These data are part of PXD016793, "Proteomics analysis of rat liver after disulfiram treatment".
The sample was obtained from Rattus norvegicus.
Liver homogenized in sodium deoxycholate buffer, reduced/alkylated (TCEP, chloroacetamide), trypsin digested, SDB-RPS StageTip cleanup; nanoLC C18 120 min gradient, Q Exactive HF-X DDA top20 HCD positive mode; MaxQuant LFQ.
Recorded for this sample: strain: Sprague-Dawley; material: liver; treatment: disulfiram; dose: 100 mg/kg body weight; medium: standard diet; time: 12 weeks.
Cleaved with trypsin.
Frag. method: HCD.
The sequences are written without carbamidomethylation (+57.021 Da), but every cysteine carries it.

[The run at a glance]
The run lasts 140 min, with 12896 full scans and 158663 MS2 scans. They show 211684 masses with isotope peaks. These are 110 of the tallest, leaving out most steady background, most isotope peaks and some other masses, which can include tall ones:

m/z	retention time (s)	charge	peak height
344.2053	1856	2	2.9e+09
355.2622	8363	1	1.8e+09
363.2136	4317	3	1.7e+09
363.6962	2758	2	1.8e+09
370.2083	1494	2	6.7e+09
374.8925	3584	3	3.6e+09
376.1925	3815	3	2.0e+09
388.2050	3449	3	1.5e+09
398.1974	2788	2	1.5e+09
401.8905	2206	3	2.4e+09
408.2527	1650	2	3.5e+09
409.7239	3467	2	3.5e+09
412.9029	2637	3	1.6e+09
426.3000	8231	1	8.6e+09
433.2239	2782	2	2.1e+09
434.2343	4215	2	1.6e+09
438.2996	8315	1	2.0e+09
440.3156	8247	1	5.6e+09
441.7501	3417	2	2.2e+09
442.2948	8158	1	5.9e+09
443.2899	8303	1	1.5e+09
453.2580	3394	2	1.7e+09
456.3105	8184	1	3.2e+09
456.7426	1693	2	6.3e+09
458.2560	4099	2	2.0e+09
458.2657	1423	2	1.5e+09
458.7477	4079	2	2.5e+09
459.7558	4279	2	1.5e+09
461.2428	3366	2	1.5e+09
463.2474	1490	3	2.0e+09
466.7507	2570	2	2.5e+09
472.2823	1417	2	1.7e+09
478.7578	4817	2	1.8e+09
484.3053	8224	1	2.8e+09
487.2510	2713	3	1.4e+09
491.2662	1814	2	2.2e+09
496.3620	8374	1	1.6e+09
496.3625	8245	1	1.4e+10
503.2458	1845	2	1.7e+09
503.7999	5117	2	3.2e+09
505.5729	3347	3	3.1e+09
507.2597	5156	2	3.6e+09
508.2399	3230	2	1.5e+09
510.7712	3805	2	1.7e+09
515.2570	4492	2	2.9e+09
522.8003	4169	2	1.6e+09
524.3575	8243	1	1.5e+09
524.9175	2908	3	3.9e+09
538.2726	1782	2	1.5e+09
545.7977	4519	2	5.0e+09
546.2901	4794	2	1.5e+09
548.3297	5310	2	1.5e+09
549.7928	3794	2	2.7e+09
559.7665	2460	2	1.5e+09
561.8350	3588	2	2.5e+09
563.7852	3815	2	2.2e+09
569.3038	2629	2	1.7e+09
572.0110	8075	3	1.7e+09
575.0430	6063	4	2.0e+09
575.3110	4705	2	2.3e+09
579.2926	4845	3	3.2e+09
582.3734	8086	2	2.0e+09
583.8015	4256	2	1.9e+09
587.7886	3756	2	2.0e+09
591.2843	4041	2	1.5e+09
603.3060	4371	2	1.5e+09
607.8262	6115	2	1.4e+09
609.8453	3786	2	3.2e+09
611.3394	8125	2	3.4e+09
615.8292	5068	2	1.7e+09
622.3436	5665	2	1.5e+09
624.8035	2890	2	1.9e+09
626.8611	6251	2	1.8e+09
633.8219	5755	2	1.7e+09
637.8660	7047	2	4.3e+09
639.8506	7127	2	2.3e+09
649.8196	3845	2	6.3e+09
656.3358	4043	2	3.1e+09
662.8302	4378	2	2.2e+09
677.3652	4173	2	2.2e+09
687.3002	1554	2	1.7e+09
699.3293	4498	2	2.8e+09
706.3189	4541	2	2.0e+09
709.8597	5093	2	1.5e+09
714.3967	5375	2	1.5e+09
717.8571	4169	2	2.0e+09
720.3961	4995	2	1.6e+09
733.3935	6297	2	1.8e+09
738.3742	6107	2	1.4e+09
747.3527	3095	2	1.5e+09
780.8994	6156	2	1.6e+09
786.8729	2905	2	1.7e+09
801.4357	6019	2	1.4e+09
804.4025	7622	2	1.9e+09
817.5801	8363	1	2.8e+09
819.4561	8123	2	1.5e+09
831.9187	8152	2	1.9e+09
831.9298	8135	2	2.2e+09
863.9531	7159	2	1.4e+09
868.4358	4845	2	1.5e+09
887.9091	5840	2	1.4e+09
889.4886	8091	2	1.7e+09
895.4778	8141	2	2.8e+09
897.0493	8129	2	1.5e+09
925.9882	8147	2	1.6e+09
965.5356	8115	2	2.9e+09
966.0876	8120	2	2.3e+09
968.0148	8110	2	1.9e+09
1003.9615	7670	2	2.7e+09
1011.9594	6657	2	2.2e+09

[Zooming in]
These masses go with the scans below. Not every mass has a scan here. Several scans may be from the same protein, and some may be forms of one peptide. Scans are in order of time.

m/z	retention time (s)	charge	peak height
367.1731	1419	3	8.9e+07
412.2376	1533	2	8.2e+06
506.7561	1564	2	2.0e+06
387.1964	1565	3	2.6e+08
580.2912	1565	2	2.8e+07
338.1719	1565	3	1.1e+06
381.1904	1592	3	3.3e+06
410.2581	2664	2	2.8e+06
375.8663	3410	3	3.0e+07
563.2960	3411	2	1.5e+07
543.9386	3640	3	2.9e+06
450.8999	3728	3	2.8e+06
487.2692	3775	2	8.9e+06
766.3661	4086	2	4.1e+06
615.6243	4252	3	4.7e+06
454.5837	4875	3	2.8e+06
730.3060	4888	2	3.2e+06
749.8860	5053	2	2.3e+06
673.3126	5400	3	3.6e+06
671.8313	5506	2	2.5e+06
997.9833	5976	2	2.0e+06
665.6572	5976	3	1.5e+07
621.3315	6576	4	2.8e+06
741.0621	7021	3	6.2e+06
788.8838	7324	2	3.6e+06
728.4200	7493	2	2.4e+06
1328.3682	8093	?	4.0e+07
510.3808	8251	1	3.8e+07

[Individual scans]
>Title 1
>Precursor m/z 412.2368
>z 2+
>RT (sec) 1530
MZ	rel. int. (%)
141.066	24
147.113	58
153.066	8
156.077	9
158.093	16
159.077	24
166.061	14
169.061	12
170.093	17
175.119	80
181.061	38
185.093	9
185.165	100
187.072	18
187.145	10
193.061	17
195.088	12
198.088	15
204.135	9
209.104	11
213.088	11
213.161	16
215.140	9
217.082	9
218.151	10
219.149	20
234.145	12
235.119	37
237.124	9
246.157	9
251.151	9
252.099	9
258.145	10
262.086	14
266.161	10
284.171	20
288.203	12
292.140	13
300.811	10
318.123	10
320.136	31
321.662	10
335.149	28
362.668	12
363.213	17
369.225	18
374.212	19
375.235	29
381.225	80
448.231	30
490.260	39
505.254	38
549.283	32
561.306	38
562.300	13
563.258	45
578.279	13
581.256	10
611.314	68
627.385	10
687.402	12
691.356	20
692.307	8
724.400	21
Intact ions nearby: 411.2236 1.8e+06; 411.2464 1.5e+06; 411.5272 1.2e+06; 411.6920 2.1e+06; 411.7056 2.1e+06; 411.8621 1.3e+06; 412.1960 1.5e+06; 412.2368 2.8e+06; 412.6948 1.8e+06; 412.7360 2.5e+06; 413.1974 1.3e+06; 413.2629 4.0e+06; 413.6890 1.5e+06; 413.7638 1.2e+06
First choice: VITEPHK - probable
Protein: Metaxin (LOC295241, A6J6C9)
Assignments:
mz,ion
185.165,a2
381.225,y3
611.314,y5
147.113,y1
724.400,y6
284.171,y2
363.213,y3-H2O
213.161,b2
266.161,y2-H2O

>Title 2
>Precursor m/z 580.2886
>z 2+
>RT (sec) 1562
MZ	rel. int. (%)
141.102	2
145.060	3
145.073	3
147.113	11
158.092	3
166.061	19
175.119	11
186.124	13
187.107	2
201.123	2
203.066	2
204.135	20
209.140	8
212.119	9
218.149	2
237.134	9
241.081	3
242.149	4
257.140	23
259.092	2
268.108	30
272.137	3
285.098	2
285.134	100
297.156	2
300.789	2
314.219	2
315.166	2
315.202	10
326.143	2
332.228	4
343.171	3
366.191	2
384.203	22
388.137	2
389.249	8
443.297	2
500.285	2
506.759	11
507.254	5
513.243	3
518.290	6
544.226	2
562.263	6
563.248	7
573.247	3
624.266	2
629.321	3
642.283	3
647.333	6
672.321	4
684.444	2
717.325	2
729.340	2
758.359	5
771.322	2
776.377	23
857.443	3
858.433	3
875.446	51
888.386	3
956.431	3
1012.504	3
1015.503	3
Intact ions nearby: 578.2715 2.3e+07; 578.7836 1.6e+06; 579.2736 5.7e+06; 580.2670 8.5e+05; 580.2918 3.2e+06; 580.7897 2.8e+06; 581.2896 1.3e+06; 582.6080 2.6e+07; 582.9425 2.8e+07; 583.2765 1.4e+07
First choice: FHVEEEGKGK - confident
Protein: Phosphoglycerate kinase 1 (Pgk1, P16617)
Assignments:
mz,ion
285.134,b2
875.446,y8
257.140,a2
776.377,y7
384.203,b3
204.135,y2
186.124,y2-H2O
506.759,y9^2
147.113,y1
315.202,y3-NH3
237.134,int HV
209.140,int HV-CO
389.249,y4
647.333,y6
518.290,y5
758.359,y7-H2O
332.228,y3
629.321,y6-H2O
642.283,b5
241.081,int EE-H2O
513.243,b4
857.443,y8-H2O
858.433,y8-NH3
956.431,b8
1012.504,y9
624.266,b5-H2O
388.137,int EEE
771.322,b6
187.107,y2-NH3
366.191,b3-H2O
315.166,y6-H2O^2
259.092,int EE
500.285,y5-H2O
314.219,y3-H2O

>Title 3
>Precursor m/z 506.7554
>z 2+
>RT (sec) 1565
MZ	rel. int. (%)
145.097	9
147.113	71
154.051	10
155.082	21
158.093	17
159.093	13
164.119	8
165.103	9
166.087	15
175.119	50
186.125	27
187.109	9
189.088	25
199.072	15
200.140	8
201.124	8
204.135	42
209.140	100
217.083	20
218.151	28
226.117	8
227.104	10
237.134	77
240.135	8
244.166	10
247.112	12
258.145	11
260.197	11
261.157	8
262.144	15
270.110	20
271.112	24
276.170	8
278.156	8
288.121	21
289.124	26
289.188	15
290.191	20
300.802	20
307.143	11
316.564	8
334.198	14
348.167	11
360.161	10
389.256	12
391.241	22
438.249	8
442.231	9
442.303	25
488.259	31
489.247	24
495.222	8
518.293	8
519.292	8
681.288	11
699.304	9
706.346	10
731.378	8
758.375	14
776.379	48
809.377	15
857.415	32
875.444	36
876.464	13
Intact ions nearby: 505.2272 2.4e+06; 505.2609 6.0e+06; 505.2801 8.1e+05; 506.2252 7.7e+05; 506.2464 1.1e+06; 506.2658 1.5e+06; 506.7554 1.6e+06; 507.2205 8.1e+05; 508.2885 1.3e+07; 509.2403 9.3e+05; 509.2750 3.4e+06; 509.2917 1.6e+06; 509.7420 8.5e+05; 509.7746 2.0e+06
Compared with scan 2, the neutral mass is about 147.07 Da lighter. The two peak together, so the shorter may have broken off the longer in the ion source. Recurring here: scan 2's y1, y2, y4, y5, y7 and y8. Moved by the same mass: scan 2's b3 to 237.134 (b2 here), b5 to 495.222 (b4 here), b8 to 809.377 (b7 here).
First choice: HVEEEGKGK - confident
Protein: Phosphoglycerate kinase 1 (Pgk1, P16617)
Assignments:
mz,ion
209.140,a2
237.134,b2
147.113,y1
776.379,y7
204.135,y2
875.444,y8
186.125,y2-H2O
809.377,b7
758.375,y7-H2O
389.256,y4
681.288,b6
348.167,b3-H2O
187.109,y2-NH3
518.293,y5
495.222,b4

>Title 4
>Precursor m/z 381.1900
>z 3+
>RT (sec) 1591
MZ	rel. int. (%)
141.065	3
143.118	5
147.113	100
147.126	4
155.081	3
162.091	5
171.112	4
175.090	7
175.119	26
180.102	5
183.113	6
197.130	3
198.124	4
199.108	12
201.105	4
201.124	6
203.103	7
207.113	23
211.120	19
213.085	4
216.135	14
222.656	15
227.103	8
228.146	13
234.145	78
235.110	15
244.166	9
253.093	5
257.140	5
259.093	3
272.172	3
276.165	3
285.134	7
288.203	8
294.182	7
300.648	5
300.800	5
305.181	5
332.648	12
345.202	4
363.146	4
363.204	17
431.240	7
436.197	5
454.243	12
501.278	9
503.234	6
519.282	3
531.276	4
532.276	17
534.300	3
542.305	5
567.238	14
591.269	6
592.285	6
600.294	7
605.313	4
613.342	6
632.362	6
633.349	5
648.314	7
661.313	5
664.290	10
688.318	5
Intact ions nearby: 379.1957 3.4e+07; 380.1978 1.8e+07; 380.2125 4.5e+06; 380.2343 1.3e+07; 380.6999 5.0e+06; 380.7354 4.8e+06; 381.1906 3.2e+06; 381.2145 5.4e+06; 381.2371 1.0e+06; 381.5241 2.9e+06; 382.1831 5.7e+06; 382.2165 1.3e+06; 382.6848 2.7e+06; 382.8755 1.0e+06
First choice: ARPEPCHFK - confident
Protein: Plasma kallikrein (Klkb1, P14272)
Assignments:
mz,ion
147.113,y1
211.120,b2-NH3
228.146,b2
454.243,b4
431.240,y3
294.182,y2
591.269,y4
688.318,y5

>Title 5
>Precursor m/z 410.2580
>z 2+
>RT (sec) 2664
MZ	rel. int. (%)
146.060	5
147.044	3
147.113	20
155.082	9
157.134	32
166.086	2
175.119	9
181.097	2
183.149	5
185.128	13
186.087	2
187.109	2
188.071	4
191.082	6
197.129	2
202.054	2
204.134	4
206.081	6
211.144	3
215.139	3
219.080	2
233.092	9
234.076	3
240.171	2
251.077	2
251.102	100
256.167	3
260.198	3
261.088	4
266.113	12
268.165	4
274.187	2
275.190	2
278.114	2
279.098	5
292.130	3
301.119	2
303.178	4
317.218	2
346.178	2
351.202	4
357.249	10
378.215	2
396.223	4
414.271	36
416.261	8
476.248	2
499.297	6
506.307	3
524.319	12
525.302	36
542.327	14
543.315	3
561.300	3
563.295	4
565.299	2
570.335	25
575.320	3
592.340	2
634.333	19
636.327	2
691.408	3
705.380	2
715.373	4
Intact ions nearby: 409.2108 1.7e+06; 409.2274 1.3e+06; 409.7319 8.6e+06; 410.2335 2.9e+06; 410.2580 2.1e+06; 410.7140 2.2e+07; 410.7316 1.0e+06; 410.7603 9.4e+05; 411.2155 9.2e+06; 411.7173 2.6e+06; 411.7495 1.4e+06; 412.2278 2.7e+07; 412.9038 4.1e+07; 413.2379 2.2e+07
First choice: KVQFLGK - likely
Protein: Trafficking protein particle complex subunit 2B (Trappc2b, D3ZVF4), if the peptide is right
Assignments:
mz,ion
147.113,y1
204.134,y2
211.144,b2-NH3
691.408,y6
575.320,y5-NH3
317.218,y3
187.109,y2-NH3
592.340,y5
Further peaks fit a co-eluting peptide: ALAM(ox)LQR [z=2] - y1 175.119, b2 185.128, b3 256.167, y2 303.178, y3 416.261, y4 563.295, y5 634.333

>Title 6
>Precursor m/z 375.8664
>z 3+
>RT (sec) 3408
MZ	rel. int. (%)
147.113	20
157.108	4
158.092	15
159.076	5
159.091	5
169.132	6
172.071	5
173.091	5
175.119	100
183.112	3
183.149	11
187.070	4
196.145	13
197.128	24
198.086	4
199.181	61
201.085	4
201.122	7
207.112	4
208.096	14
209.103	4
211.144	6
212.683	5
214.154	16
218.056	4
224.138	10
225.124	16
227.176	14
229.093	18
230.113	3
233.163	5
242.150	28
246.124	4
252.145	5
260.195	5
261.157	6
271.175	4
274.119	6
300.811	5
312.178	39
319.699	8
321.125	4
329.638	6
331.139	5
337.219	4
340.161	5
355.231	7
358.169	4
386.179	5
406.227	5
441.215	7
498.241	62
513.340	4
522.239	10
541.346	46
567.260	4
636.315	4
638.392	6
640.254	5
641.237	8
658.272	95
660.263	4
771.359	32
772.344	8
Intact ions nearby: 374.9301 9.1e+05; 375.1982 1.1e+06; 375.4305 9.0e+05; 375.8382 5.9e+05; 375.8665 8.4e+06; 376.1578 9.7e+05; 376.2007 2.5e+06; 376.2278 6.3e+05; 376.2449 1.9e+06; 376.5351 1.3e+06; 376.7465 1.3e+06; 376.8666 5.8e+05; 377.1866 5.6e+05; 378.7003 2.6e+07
First choice: LQLLCGEHR - confident
Protein: Metaxin (LOC295241, A6J6C9)
Assignments:
mz,ion
175.119,y1
658.272,y5
498.241,y4
199.181,int LL-CO
312.178,y2
771.359,y6
242.150,b2
214.154,a2
225.124,b2-NH3
158.092,y1-NH3
227.176,int LL
224.138,b2-H2O
641.237,y5-NH3
355.231,b3
441.215,y3
274.119,int LC
329.638,y5^2
386.179,y6^2
159.076,int GE-CO
640.254,y5-H2O
321.125,y5-NH3^2
157.108,y1-H2O
337.219,b3-H2O
187.070,int GE

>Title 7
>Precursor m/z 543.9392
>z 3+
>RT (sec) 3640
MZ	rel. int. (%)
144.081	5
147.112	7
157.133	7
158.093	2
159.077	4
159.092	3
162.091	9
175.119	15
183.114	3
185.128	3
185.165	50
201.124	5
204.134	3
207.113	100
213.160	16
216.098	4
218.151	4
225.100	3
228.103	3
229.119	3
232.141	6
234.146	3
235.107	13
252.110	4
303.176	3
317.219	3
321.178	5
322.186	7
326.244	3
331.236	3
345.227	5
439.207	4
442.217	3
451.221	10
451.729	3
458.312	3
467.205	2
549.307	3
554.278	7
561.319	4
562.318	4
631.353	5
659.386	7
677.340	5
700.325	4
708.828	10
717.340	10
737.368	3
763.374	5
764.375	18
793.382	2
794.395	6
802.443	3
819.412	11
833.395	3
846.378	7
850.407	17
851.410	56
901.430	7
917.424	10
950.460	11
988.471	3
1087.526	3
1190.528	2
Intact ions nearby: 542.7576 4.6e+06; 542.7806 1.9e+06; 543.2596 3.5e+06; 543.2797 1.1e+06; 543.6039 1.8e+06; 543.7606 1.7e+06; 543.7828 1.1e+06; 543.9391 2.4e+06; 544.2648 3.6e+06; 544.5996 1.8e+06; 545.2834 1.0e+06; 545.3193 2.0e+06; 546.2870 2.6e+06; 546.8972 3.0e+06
First choice: LVSQNHMCGGSIIGR picked at isotope +1 - confident
Protein: Plasma kallikrein (Klkb1, P14272)
Assignments:
mz,ion
185.165,a2
213.160,b2
175.119,y1
819.412,y8
950.460,y9
708.828,y13^2
659.386,y7
232.141,y2
345.227,y3
700.325,y13-NH3^2
1087.526,y10
458.312,y4
158.093,y1-NH3
467.205,int SQNH

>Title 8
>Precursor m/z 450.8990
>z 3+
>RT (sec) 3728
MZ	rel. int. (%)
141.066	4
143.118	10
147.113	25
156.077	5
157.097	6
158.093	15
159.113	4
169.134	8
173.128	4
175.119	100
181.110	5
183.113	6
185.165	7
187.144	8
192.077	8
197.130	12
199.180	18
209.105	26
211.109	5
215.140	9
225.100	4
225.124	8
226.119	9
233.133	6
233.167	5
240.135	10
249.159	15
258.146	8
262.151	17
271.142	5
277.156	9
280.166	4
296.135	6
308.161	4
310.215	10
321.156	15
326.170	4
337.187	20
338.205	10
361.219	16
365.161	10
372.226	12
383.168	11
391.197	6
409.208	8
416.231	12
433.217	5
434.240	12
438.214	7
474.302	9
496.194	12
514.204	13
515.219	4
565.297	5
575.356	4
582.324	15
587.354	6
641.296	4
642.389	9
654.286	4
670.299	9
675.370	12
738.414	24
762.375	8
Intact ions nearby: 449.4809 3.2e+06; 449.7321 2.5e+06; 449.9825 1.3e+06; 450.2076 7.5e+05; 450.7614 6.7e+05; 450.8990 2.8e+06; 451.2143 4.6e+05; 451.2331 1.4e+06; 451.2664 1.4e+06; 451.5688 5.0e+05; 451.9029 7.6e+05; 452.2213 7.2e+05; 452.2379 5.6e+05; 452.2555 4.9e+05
First choice: AHSSMVGVNLPQ(-nh3)K - unlikely / AHSSMVGVN(-nh3)LPQK - unlikely
The fragments leave the site open.
Protein: Phosphoglycerate kinase 1 (Pgk1, P16617), if the peptide is right
Assignments, taking the likeliest candidate:
mz,ion
209.105,b2
147.113,y1
738.414,y7
337.187,y3-H2O
582.324,y5
514.204,b5
496.194,b5-H2O
383.168,b4
240.135,y2-H2O
365.161,b4-H2O
670.299,b7
258.146,y2
296.135,b3
271.142,int GVN
181.110,a2
565.297,y5-NH3

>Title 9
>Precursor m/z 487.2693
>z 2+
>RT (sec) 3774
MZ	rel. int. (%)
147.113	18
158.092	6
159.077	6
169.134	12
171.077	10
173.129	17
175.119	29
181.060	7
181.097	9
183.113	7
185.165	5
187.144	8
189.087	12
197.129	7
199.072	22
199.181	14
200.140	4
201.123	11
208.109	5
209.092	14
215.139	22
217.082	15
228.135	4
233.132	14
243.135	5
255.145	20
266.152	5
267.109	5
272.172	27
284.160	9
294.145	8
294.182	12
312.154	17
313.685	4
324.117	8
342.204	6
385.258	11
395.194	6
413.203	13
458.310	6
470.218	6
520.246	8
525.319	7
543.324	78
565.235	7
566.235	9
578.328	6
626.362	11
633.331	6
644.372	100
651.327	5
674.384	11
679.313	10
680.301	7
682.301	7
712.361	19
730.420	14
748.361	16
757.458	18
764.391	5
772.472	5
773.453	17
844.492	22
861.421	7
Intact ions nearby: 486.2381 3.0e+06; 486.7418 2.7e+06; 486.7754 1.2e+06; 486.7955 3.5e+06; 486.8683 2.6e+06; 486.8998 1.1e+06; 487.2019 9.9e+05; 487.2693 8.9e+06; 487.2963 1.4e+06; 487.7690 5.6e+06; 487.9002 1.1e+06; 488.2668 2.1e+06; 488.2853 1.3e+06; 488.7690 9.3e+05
First choice: ESITGTLPR - confident
Protein: Plasma kallikrein (Klkb1, P14272)
Assignments:
mz,ion
644.372,y6
543.324,y5
175.119,y1
272.172,y2
199.072,b2-H2O
215.139,int IT
844.492,y8
255.145,y2-NH3
757.458,y7
312.154,b3-H2O
173.129,int SI-CO
217.082,b2
413.203,b4-H2O
189.087,a2
385.258,y3
626.362,y6-H2O
201.123,int SI
187.144,int IT-CO
197.129,int IT-H2O
525.319,y5-H2O
183.113,int SI-H2O
159.077,int TG
158.092,y1-NH3
313.685,y6-H2O^2

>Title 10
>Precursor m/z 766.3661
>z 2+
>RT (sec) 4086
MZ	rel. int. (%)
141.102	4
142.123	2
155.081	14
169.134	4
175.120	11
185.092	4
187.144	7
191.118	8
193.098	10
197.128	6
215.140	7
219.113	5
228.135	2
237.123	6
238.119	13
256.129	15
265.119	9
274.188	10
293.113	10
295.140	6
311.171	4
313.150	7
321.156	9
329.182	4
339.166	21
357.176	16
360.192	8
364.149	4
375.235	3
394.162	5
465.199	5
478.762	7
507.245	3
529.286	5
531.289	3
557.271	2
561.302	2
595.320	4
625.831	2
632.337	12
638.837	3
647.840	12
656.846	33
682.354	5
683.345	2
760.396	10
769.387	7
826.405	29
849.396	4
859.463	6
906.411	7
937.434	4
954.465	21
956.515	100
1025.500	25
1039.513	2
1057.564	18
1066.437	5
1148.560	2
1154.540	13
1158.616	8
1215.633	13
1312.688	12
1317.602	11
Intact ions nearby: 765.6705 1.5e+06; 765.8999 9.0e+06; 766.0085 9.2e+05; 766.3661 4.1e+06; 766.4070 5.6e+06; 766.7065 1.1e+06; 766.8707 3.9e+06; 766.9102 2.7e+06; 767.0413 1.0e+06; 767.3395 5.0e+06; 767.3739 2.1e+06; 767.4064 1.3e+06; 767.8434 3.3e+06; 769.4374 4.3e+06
First choice: ITYEAQGSSGYSLR - probable
Protein: Plasma kallikrein (Klkb1, P14272)
Assignments:
mz,ion
826.405,y8
1025.500,y10
954.465,y9
1154.540,y11
175.120,y1
1317.602,y12
360.192,b3-H2O
187.144,a2
215.140,b2
769.387,y7
197.128,b2-H2O
682.354,y6
394.162,int TYE
465.199,int TYEA
595.320,y5
364.149,int YEA
937.434,b9
375.235,y3
507.245,b4

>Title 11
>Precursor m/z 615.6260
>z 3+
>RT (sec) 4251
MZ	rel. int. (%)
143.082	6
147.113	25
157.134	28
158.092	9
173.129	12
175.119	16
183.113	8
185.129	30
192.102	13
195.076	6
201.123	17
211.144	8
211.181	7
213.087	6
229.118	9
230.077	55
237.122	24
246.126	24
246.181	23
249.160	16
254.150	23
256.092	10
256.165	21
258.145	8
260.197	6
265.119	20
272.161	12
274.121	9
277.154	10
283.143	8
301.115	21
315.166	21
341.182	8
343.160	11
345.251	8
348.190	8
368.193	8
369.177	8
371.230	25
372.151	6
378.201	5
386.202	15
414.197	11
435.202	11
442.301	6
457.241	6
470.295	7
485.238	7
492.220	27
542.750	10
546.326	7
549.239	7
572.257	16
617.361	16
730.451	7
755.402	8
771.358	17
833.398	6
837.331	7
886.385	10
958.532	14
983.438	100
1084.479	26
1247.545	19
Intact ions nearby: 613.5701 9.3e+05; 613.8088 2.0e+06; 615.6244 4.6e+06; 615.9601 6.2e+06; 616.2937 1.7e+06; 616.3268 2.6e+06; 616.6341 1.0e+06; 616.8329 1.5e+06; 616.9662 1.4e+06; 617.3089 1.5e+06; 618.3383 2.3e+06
First choice: GGDLAAIYTPDAQHCQK - confident
Protein: Plasma kallikrein (Klkb1, P14272)
Assignments:
mz,ion
983.438,y8
230.077,b3
492.220,y8^2
1084.479,y9
147.113,y1
315.166,a4
256.165,int LAA
1247.545,y10
771.358,y6
572.257,y4
386.202,a5
414.197,b5
343.160,b4
435.202,y3
886.385,y7
542.750,y9^2
258.145,y2-NH3
348.190,int AIY
549.239,int PDAQH
485.238,b6
457.241,a6
378.201,int IYT

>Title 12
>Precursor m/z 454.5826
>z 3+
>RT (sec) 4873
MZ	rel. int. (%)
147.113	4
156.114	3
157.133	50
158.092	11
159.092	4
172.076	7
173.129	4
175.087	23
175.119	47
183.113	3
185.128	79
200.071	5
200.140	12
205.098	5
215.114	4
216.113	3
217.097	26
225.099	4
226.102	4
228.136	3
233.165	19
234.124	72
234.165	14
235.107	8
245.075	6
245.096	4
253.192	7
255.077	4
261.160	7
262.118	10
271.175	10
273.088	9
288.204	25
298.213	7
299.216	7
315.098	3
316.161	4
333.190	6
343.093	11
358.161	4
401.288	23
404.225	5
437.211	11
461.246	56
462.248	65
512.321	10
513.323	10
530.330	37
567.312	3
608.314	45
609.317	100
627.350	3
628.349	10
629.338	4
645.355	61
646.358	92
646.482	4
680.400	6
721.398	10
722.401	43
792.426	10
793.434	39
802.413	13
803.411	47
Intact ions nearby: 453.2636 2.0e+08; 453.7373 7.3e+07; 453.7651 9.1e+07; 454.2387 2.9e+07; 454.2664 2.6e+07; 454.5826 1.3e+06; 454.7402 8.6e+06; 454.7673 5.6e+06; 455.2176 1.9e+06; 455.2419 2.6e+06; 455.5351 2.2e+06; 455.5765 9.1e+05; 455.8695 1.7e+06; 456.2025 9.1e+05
First choice: no reliable match

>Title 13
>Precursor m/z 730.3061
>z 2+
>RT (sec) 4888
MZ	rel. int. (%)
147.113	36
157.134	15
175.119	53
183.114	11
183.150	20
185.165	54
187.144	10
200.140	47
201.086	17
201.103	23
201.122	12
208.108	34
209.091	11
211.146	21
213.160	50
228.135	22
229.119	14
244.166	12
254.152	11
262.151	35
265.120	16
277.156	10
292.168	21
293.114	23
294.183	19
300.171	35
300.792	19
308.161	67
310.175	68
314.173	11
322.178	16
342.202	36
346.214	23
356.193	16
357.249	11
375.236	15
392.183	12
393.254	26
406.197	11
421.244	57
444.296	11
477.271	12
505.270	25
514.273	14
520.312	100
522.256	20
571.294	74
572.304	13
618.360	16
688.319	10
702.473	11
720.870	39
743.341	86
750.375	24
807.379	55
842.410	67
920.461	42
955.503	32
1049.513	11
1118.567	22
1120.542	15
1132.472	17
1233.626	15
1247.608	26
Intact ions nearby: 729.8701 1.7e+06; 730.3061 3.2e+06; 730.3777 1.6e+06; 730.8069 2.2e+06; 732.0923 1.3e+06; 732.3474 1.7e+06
First choice: not identified

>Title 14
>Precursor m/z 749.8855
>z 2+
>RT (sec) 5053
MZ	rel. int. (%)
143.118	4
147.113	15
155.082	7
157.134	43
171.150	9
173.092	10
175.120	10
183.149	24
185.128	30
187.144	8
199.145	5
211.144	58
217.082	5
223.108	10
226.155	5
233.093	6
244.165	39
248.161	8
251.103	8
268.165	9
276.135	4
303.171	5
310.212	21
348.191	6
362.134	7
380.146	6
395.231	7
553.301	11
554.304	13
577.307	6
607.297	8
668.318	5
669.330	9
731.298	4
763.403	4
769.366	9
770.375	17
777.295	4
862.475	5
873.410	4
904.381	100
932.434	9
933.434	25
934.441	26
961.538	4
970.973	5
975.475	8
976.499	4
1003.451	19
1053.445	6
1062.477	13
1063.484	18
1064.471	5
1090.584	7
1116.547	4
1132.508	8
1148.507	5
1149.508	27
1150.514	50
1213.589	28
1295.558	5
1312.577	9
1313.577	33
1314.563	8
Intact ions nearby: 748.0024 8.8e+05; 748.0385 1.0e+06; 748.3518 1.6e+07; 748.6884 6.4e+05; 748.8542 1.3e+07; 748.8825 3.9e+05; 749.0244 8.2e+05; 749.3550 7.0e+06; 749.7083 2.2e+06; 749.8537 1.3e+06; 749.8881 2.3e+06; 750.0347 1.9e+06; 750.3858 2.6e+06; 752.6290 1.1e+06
First choice: ATIPLVPNEECQK - confident
Protein: Plasma kallikrein (Klkb1, P14272)
Assignments:
mz,ion
904.381,y7
1213.589,y10
310.212,int PLV
1003.451,y8
147.113,y1
173.092,b2
268.165,b3-H2O
607.297,y10^2
155.082,b2-H2O
Further peaks fit a co-eluting peptide: ALYSEYTDGTFTK [z=2] - b2 185.128, y2 248.161, b3 348.191, y3 395.231, y5 553.301, y7 769.366, y8 932.434, y10 1148.507

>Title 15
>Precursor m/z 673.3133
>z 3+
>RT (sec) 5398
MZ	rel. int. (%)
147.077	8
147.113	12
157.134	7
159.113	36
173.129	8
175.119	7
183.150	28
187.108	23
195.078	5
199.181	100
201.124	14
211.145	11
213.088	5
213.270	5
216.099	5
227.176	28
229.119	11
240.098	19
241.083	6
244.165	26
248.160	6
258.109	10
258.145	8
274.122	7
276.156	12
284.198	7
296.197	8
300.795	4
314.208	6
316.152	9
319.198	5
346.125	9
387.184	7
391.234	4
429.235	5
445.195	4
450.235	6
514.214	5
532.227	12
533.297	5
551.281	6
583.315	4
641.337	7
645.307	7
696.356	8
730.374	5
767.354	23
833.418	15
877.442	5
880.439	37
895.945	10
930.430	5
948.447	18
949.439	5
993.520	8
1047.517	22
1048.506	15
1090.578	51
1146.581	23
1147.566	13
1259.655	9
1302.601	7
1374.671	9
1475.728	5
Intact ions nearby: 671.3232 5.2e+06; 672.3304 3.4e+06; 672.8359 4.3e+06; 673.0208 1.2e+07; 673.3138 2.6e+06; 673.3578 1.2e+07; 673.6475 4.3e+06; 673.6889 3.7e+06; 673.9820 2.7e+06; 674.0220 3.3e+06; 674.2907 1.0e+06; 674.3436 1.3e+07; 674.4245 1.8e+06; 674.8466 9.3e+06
First choice: LCTNNIHCQFFTYATK - probable
Protein: Plasma kallikrein (Klkb1, P14272)
Assignments:
mz,ion
147.113,y1
1302.601,y10
274.122,b2
248.160,y2
730.374,y6
877.442,y7
319.198,y3
583.315,y5

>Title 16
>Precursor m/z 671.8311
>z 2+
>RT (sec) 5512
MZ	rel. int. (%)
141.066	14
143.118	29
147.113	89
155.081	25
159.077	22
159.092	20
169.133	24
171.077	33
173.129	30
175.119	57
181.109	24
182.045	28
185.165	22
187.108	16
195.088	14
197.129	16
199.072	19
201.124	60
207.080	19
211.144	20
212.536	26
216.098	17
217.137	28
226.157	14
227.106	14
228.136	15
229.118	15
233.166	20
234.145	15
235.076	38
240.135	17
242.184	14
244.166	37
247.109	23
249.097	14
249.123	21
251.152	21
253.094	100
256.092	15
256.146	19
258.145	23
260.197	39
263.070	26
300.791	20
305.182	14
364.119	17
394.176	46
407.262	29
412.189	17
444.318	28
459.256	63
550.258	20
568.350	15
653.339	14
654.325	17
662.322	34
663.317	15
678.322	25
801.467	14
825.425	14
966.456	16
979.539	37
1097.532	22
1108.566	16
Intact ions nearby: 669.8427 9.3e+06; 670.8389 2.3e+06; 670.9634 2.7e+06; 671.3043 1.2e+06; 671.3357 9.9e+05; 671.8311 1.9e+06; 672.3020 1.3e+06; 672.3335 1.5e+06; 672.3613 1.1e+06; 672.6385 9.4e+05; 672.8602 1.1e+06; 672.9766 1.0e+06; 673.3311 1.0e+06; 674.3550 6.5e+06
First choice: M(ox)SEGSYDIALIK - probable
Protein: Plasma kallikrein (Klkb1, P14272)
Assignments:
mz,ion
147.113,y1
260.197,y2
235.076,b2
979.539,y9
171.077,b2-CH4SO
444.318,y4
207.080,a2
364.119,b3
1108.566,y10
663.317,precursor-NH3^2
242.184,y2-H2O

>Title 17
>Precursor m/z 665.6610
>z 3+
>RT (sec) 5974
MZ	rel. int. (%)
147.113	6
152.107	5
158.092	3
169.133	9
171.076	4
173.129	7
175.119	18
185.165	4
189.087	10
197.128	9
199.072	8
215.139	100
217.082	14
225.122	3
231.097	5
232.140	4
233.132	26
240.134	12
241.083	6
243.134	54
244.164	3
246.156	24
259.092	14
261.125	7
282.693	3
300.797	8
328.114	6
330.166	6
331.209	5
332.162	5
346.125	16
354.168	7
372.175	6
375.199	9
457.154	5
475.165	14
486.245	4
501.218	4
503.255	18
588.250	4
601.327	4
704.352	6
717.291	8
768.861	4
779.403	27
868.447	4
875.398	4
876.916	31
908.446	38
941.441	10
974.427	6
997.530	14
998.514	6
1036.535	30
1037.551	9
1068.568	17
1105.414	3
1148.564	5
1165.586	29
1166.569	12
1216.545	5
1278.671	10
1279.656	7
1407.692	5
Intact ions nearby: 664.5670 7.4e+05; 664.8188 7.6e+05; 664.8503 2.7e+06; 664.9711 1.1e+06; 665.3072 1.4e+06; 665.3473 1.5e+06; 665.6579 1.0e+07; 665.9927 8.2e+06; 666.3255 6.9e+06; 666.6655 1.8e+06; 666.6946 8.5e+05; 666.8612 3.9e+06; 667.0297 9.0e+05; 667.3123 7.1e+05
First choice: LESEEELEKELYQEAR - probable
Protein: Metaxin (LOC295241, A6J6C9)
Assignments:
mz,ion
215.139,a2
243.134,b2
908.446,y7
876.916,y14^2
1036.535,y8
1165.586,y9
779.403,y6
246.156,y2
175.119,y1
503.255,y4
346.125,int ESE
259.092,int EE
475.165,int ESEE
217.082,int ES
1278.671,y10
941.441,y15^2
189.087,int ES-CO
375.199,y3
199.072,int ES-H2O
717.291,b6
354.168,int EEL-H2O
241.083,int EE-H2O
328.114,int ESE-H2O
704.352,y11^2
372.175,int EEL
330.166,b3
1407.692,y11
231.097,int EE-CO
1216.545,b10
1148.564,y9-NH3
588.250,b5
875.398,b14^2
501.218,int EEEL
158.092,y1-NH3
225.122,b2-H2O

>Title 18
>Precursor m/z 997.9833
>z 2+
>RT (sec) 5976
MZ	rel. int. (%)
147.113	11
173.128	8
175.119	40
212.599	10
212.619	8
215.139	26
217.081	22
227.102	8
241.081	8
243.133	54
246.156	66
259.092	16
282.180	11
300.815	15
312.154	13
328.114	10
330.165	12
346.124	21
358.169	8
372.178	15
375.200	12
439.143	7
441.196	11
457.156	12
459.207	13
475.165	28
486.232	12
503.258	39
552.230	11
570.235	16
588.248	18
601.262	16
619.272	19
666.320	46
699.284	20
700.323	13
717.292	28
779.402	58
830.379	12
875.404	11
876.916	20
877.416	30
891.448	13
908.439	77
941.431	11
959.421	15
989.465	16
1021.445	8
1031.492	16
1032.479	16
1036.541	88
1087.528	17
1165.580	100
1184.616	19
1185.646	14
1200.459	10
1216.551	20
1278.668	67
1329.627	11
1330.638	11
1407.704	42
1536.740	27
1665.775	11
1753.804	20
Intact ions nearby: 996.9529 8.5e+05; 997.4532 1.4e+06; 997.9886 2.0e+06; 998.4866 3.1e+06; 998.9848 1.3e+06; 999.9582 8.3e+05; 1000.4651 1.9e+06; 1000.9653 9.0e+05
Same neutral mass as scan 17, at another charge and at about the same time. Shared peaks include that scan's y6, y7, y8, y9, y10, y11, y14^2 and y15^2.
First choice: LESEEELEKELYQEAR - confident
Protein: Metaxin (LOC295241, A6J6C9)
Assignments:
mz,ion
1165.580,y9
1036.541,y8
908.439,y7
1278.668,y10
246.156,y2
779.402,y6
243.133,b2
666.320,y5
1407.704,y11
175.119,y1
503.258,y4
877.416,y14^2 M+1
475.165,int ESEE
717.292,b6
1536.740,y12
215.139,a2
217.081,int ES
346.124,int ESE
699.284,b6-H2O
1216.551,b10
876.916,y14^2
588.248,b5
1087.528,b9
570.235,b5-H2O
989.465,precursor-NH3^2
259.092,int EE
959.421,b8
372.178,int EEL
459.207,b4
312.154,b3-H2O
330.165,b3
486.232,y4-NH3
830.379,b7
375.200,y3
875.404,b14^2
1665.775,y13
941.431,y15^2
1330.638,b11 M+1
1329.627,b11
441.196,b4-H2O
328.114,int ESE-H2O
241.081,int EE-H2O
358.169,y3-NH3

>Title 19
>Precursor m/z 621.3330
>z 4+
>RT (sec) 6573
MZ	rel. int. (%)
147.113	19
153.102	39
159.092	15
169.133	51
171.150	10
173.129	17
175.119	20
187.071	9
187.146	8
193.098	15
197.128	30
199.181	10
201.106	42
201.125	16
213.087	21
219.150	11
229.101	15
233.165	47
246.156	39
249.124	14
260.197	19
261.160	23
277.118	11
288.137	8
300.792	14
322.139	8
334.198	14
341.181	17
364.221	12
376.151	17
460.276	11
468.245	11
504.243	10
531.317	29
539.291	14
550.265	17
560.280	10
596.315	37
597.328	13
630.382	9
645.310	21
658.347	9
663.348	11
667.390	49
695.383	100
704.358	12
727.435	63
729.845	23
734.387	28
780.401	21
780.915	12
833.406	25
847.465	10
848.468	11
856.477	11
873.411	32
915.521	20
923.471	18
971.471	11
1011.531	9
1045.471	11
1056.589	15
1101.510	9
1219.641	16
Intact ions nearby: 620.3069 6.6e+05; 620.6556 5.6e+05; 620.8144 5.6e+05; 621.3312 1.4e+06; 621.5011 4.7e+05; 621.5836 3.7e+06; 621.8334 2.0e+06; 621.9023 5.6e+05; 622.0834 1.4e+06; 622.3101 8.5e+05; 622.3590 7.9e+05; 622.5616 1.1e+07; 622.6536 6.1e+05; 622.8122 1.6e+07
First choice: LGRPDGVPMPDKYSLEPVAAELK - confident
Protein: Phosphoglycerate kinase 1 (Pgk1, P16617)
Assignments:
mz,ion
695.383,b7
727.435,y7
667.390,a7
153.102,b2-H2O
596.315,b6
531.317,y5
260.197,y2
147.113,y1
923.471,b9
341.181,int PDK
1056.589,y10
539.291,b5
704.358,int PDKYSL
364.221,y7^2
460.276,y4
468.245,int PVAAE
856.477,y8
504.243,int PDKY
630.382,y6

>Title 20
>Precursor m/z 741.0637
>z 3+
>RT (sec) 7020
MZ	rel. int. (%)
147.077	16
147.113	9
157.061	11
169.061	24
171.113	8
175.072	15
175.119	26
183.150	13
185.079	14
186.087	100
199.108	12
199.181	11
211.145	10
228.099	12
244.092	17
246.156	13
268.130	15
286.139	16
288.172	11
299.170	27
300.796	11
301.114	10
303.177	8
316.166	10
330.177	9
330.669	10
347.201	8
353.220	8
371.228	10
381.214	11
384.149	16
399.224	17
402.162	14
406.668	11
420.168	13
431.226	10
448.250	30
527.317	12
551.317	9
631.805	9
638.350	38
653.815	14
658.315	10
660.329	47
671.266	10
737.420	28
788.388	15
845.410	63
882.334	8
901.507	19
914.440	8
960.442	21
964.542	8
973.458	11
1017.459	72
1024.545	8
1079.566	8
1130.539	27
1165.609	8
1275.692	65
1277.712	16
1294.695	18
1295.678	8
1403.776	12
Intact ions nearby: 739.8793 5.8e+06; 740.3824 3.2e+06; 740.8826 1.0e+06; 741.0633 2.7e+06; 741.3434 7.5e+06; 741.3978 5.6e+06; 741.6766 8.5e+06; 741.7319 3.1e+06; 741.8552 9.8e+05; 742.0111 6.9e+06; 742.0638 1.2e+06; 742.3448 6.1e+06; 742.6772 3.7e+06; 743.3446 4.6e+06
First choice: SSSGTPTSIKPVDNLVSGFSLK - probable
Protein: Plasma kallikrein (Klkb1, P14272)
Assignments:
mz,ion
1275.692,y12
638.350,y6
737.420,y7
901.507,y17^2
399.224,int PTSI
244.092,b3-H2O
147.077,a2
286.139,int PTS
175.072,b2
268.130,int PTS-H2O
402.162,b5-H2O
420.168,b5
1403.776,y13
527.317,int PTSIK
157.061,b2-H2O
301.114,b4-H2O
551.317,y5
147.113,y1
1079.566,y10
964.542,y9

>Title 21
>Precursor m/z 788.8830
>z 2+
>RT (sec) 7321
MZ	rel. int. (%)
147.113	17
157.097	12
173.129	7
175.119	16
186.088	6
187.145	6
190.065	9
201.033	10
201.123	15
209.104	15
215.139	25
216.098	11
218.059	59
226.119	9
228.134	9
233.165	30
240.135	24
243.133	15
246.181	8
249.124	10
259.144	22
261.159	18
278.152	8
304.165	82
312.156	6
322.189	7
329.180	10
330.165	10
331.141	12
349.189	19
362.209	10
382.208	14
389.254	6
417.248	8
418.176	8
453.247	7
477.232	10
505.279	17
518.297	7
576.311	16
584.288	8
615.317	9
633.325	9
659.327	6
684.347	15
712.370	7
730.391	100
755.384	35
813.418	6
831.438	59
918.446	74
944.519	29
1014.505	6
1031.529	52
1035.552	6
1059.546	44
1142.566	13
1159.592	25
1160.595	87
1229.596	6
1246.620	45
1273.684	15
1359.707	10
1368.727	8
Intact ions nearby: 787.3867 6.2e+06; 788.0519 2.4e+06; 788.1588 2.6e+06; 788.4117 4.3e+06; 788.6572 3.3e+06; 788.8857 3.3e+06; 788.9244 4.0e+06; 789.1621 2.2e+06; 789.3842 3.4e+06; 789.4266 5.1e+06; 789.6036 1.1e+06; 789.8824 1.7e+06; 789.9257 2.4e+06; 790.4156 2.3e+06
First choice: GCLSQLYANTFFR - confident
Protein: Plasma kallikrein (Klkb1, P14272)
Assignments:
mz,ion
918.446,y7
218.059,b2
1031.529,y8
1246.620,y10
755.384,y6
1159.592,y9
175.119,y1
684.347,y5
1142.566,y9-NH3
331.141,b3
1359.707,y11
329.180,int LSQ
190.065,a2
418.176,b4
322.189,y2
1229.596,y10-NH3
1014.505,y8-NH3
659.327,b6

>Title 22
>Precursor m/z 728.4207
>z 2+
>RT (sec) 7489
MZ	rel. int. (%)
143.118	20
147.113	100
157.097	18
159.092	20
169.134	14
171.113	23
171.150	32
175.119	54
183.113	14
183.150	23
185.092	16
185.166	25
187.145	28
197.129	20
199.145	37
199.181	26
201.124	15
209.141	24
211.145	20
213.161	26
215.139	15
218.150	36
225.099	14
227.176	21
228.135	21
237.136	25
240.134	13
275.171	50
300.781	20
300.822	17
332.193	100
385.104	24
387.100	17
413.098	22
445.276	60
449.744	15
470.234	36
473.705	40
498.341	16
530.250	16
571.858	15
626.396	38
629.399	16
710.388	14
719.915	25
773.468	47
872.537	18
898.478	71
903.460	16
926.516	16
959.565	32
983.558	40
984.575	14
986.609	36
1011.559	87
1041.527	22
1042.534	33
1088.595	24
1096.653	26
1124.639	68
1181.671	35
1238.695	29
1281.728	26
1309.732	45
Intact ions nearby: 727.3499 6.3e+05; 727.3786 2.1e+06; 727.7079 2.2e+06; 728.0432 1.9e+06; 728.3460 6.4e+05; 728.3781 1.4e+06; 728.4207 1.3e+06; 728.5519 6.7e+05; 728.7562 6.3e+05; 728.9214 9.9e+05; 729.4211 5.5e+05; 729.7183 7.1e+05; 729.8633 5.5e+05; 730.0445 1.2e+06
First choice: SPERPFLAILGGAK - confident
Protein: Phosphoglycerate kinase 1 (Pgk1, P16617)
Assignments:
mz,ion
332.193,y4
147.113,y1
1011.559,b9
898.478,b8
1124.639,b10
445.276,y5
275.171,y3
1309.732,b13
470.234,b4
986.609,y10
218.150,y2
1181.671,b11
1238.695,b12
1281.728,a13
1096.653,a10
199.181,int IL-CO
719.915,precursor-NH3^2
171.113,int LG
227.176,int IL
228.135,int LGG
143.118,int LG-CO
157.097,a2
629.399,y7
185.092,b2
201.124,y2-NH3
449.744,b8^2
571.858,y11^2

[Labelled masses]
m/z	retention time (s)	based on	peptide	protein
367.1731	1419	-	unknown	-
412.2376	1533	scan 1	VITEPHK	Metaxin (A6J6C9)
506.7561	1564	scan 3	HVEEEGKGK	Pgk1
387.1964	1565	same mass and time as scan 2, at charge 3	FHVEEEGKGK	Pgk1
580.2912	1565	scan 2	FHVEEEGKGK	Pgk1
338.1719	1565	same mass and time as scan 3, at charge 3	HVEEEGKGK	Pgk1
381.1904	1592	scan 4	ARPEPCHFK	Klkb1
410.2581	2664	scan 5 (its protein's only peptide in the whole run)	KVQFLGK (uncertain)	Trappc2b, if the peptide is right (rests on one peptide)
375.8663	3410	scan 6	LQLLCGEHR	Metaxin (A6J6C9)
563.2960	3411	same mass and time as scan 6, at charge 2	LQLLCGEHR	Metaxin (A6J6C9)
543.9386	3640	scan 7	LVSQNHMCGGSIIGR picked at isotope +1	Klkb1
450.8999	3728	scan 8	AHSSMVGVNLPQ(-nh3)K (only a guess)	Pgk1, if the peptide is right
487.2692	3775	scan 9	ESITGTLPR	Klkb1
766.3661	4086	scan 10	ITYEAQGSSGYSLR	Klkb1
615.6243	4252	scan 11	GGDLAAIYTPDAQHCQK	Klkb1
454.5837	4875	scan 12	unknown	-
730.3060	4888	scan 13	unknown	-
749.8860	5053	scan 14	ATIPLVPNEECQK	Klkb1
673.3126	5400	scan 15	LCTNNIHCQFFTYATK	Klkb1
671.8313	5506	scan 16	M(ox)SEGSYDIALIK	Klkb1
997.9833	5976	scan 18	LESEEELEKELYQEAR	Metaxin (A6J6C9)
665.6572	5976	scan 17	LESEEELEKELYQEAR	Metaxin (A6J6C9)
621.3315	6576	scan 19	LGRPDGVPMPDKYSLEPVAAELK	Pgk1
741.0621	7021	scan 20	SSSGTPTSIKPVDNLVSGFSLK	Klkb1
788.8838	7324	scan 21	GCLSQLYANTFFR	Klkb1
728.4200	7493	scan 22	SPERPFLAILGGAK	Pgk1
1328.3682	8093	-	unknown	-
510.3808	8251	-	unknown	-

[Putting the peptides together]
- Scans 1, 6, 17 and 18: 3 peptides of Metaxin (LOC295241, A6J6C9). These scans cover residues 66-72 and 154-178 of its 321 residues.
- Scans 2, 3, 19 and 22: 4 peptides of Phosphoglycerate kinase 1 (Pgk1, P16617). These scans cover residues 64-86, 124-133 and 203-216 of its 417 residues. Scan 8 may belong here too.
- Scans 4, 7, 9, 10, 11, 14, 15, 16, 20 and 21: 10 peptides of Plasma kallikrein (Klkb1, P14272). These scans cover residues 20-49, 81-89, 140-155, 171-192, 287-295, 360-373, 412-426, 477-488 and 538-550 of its 638 residues.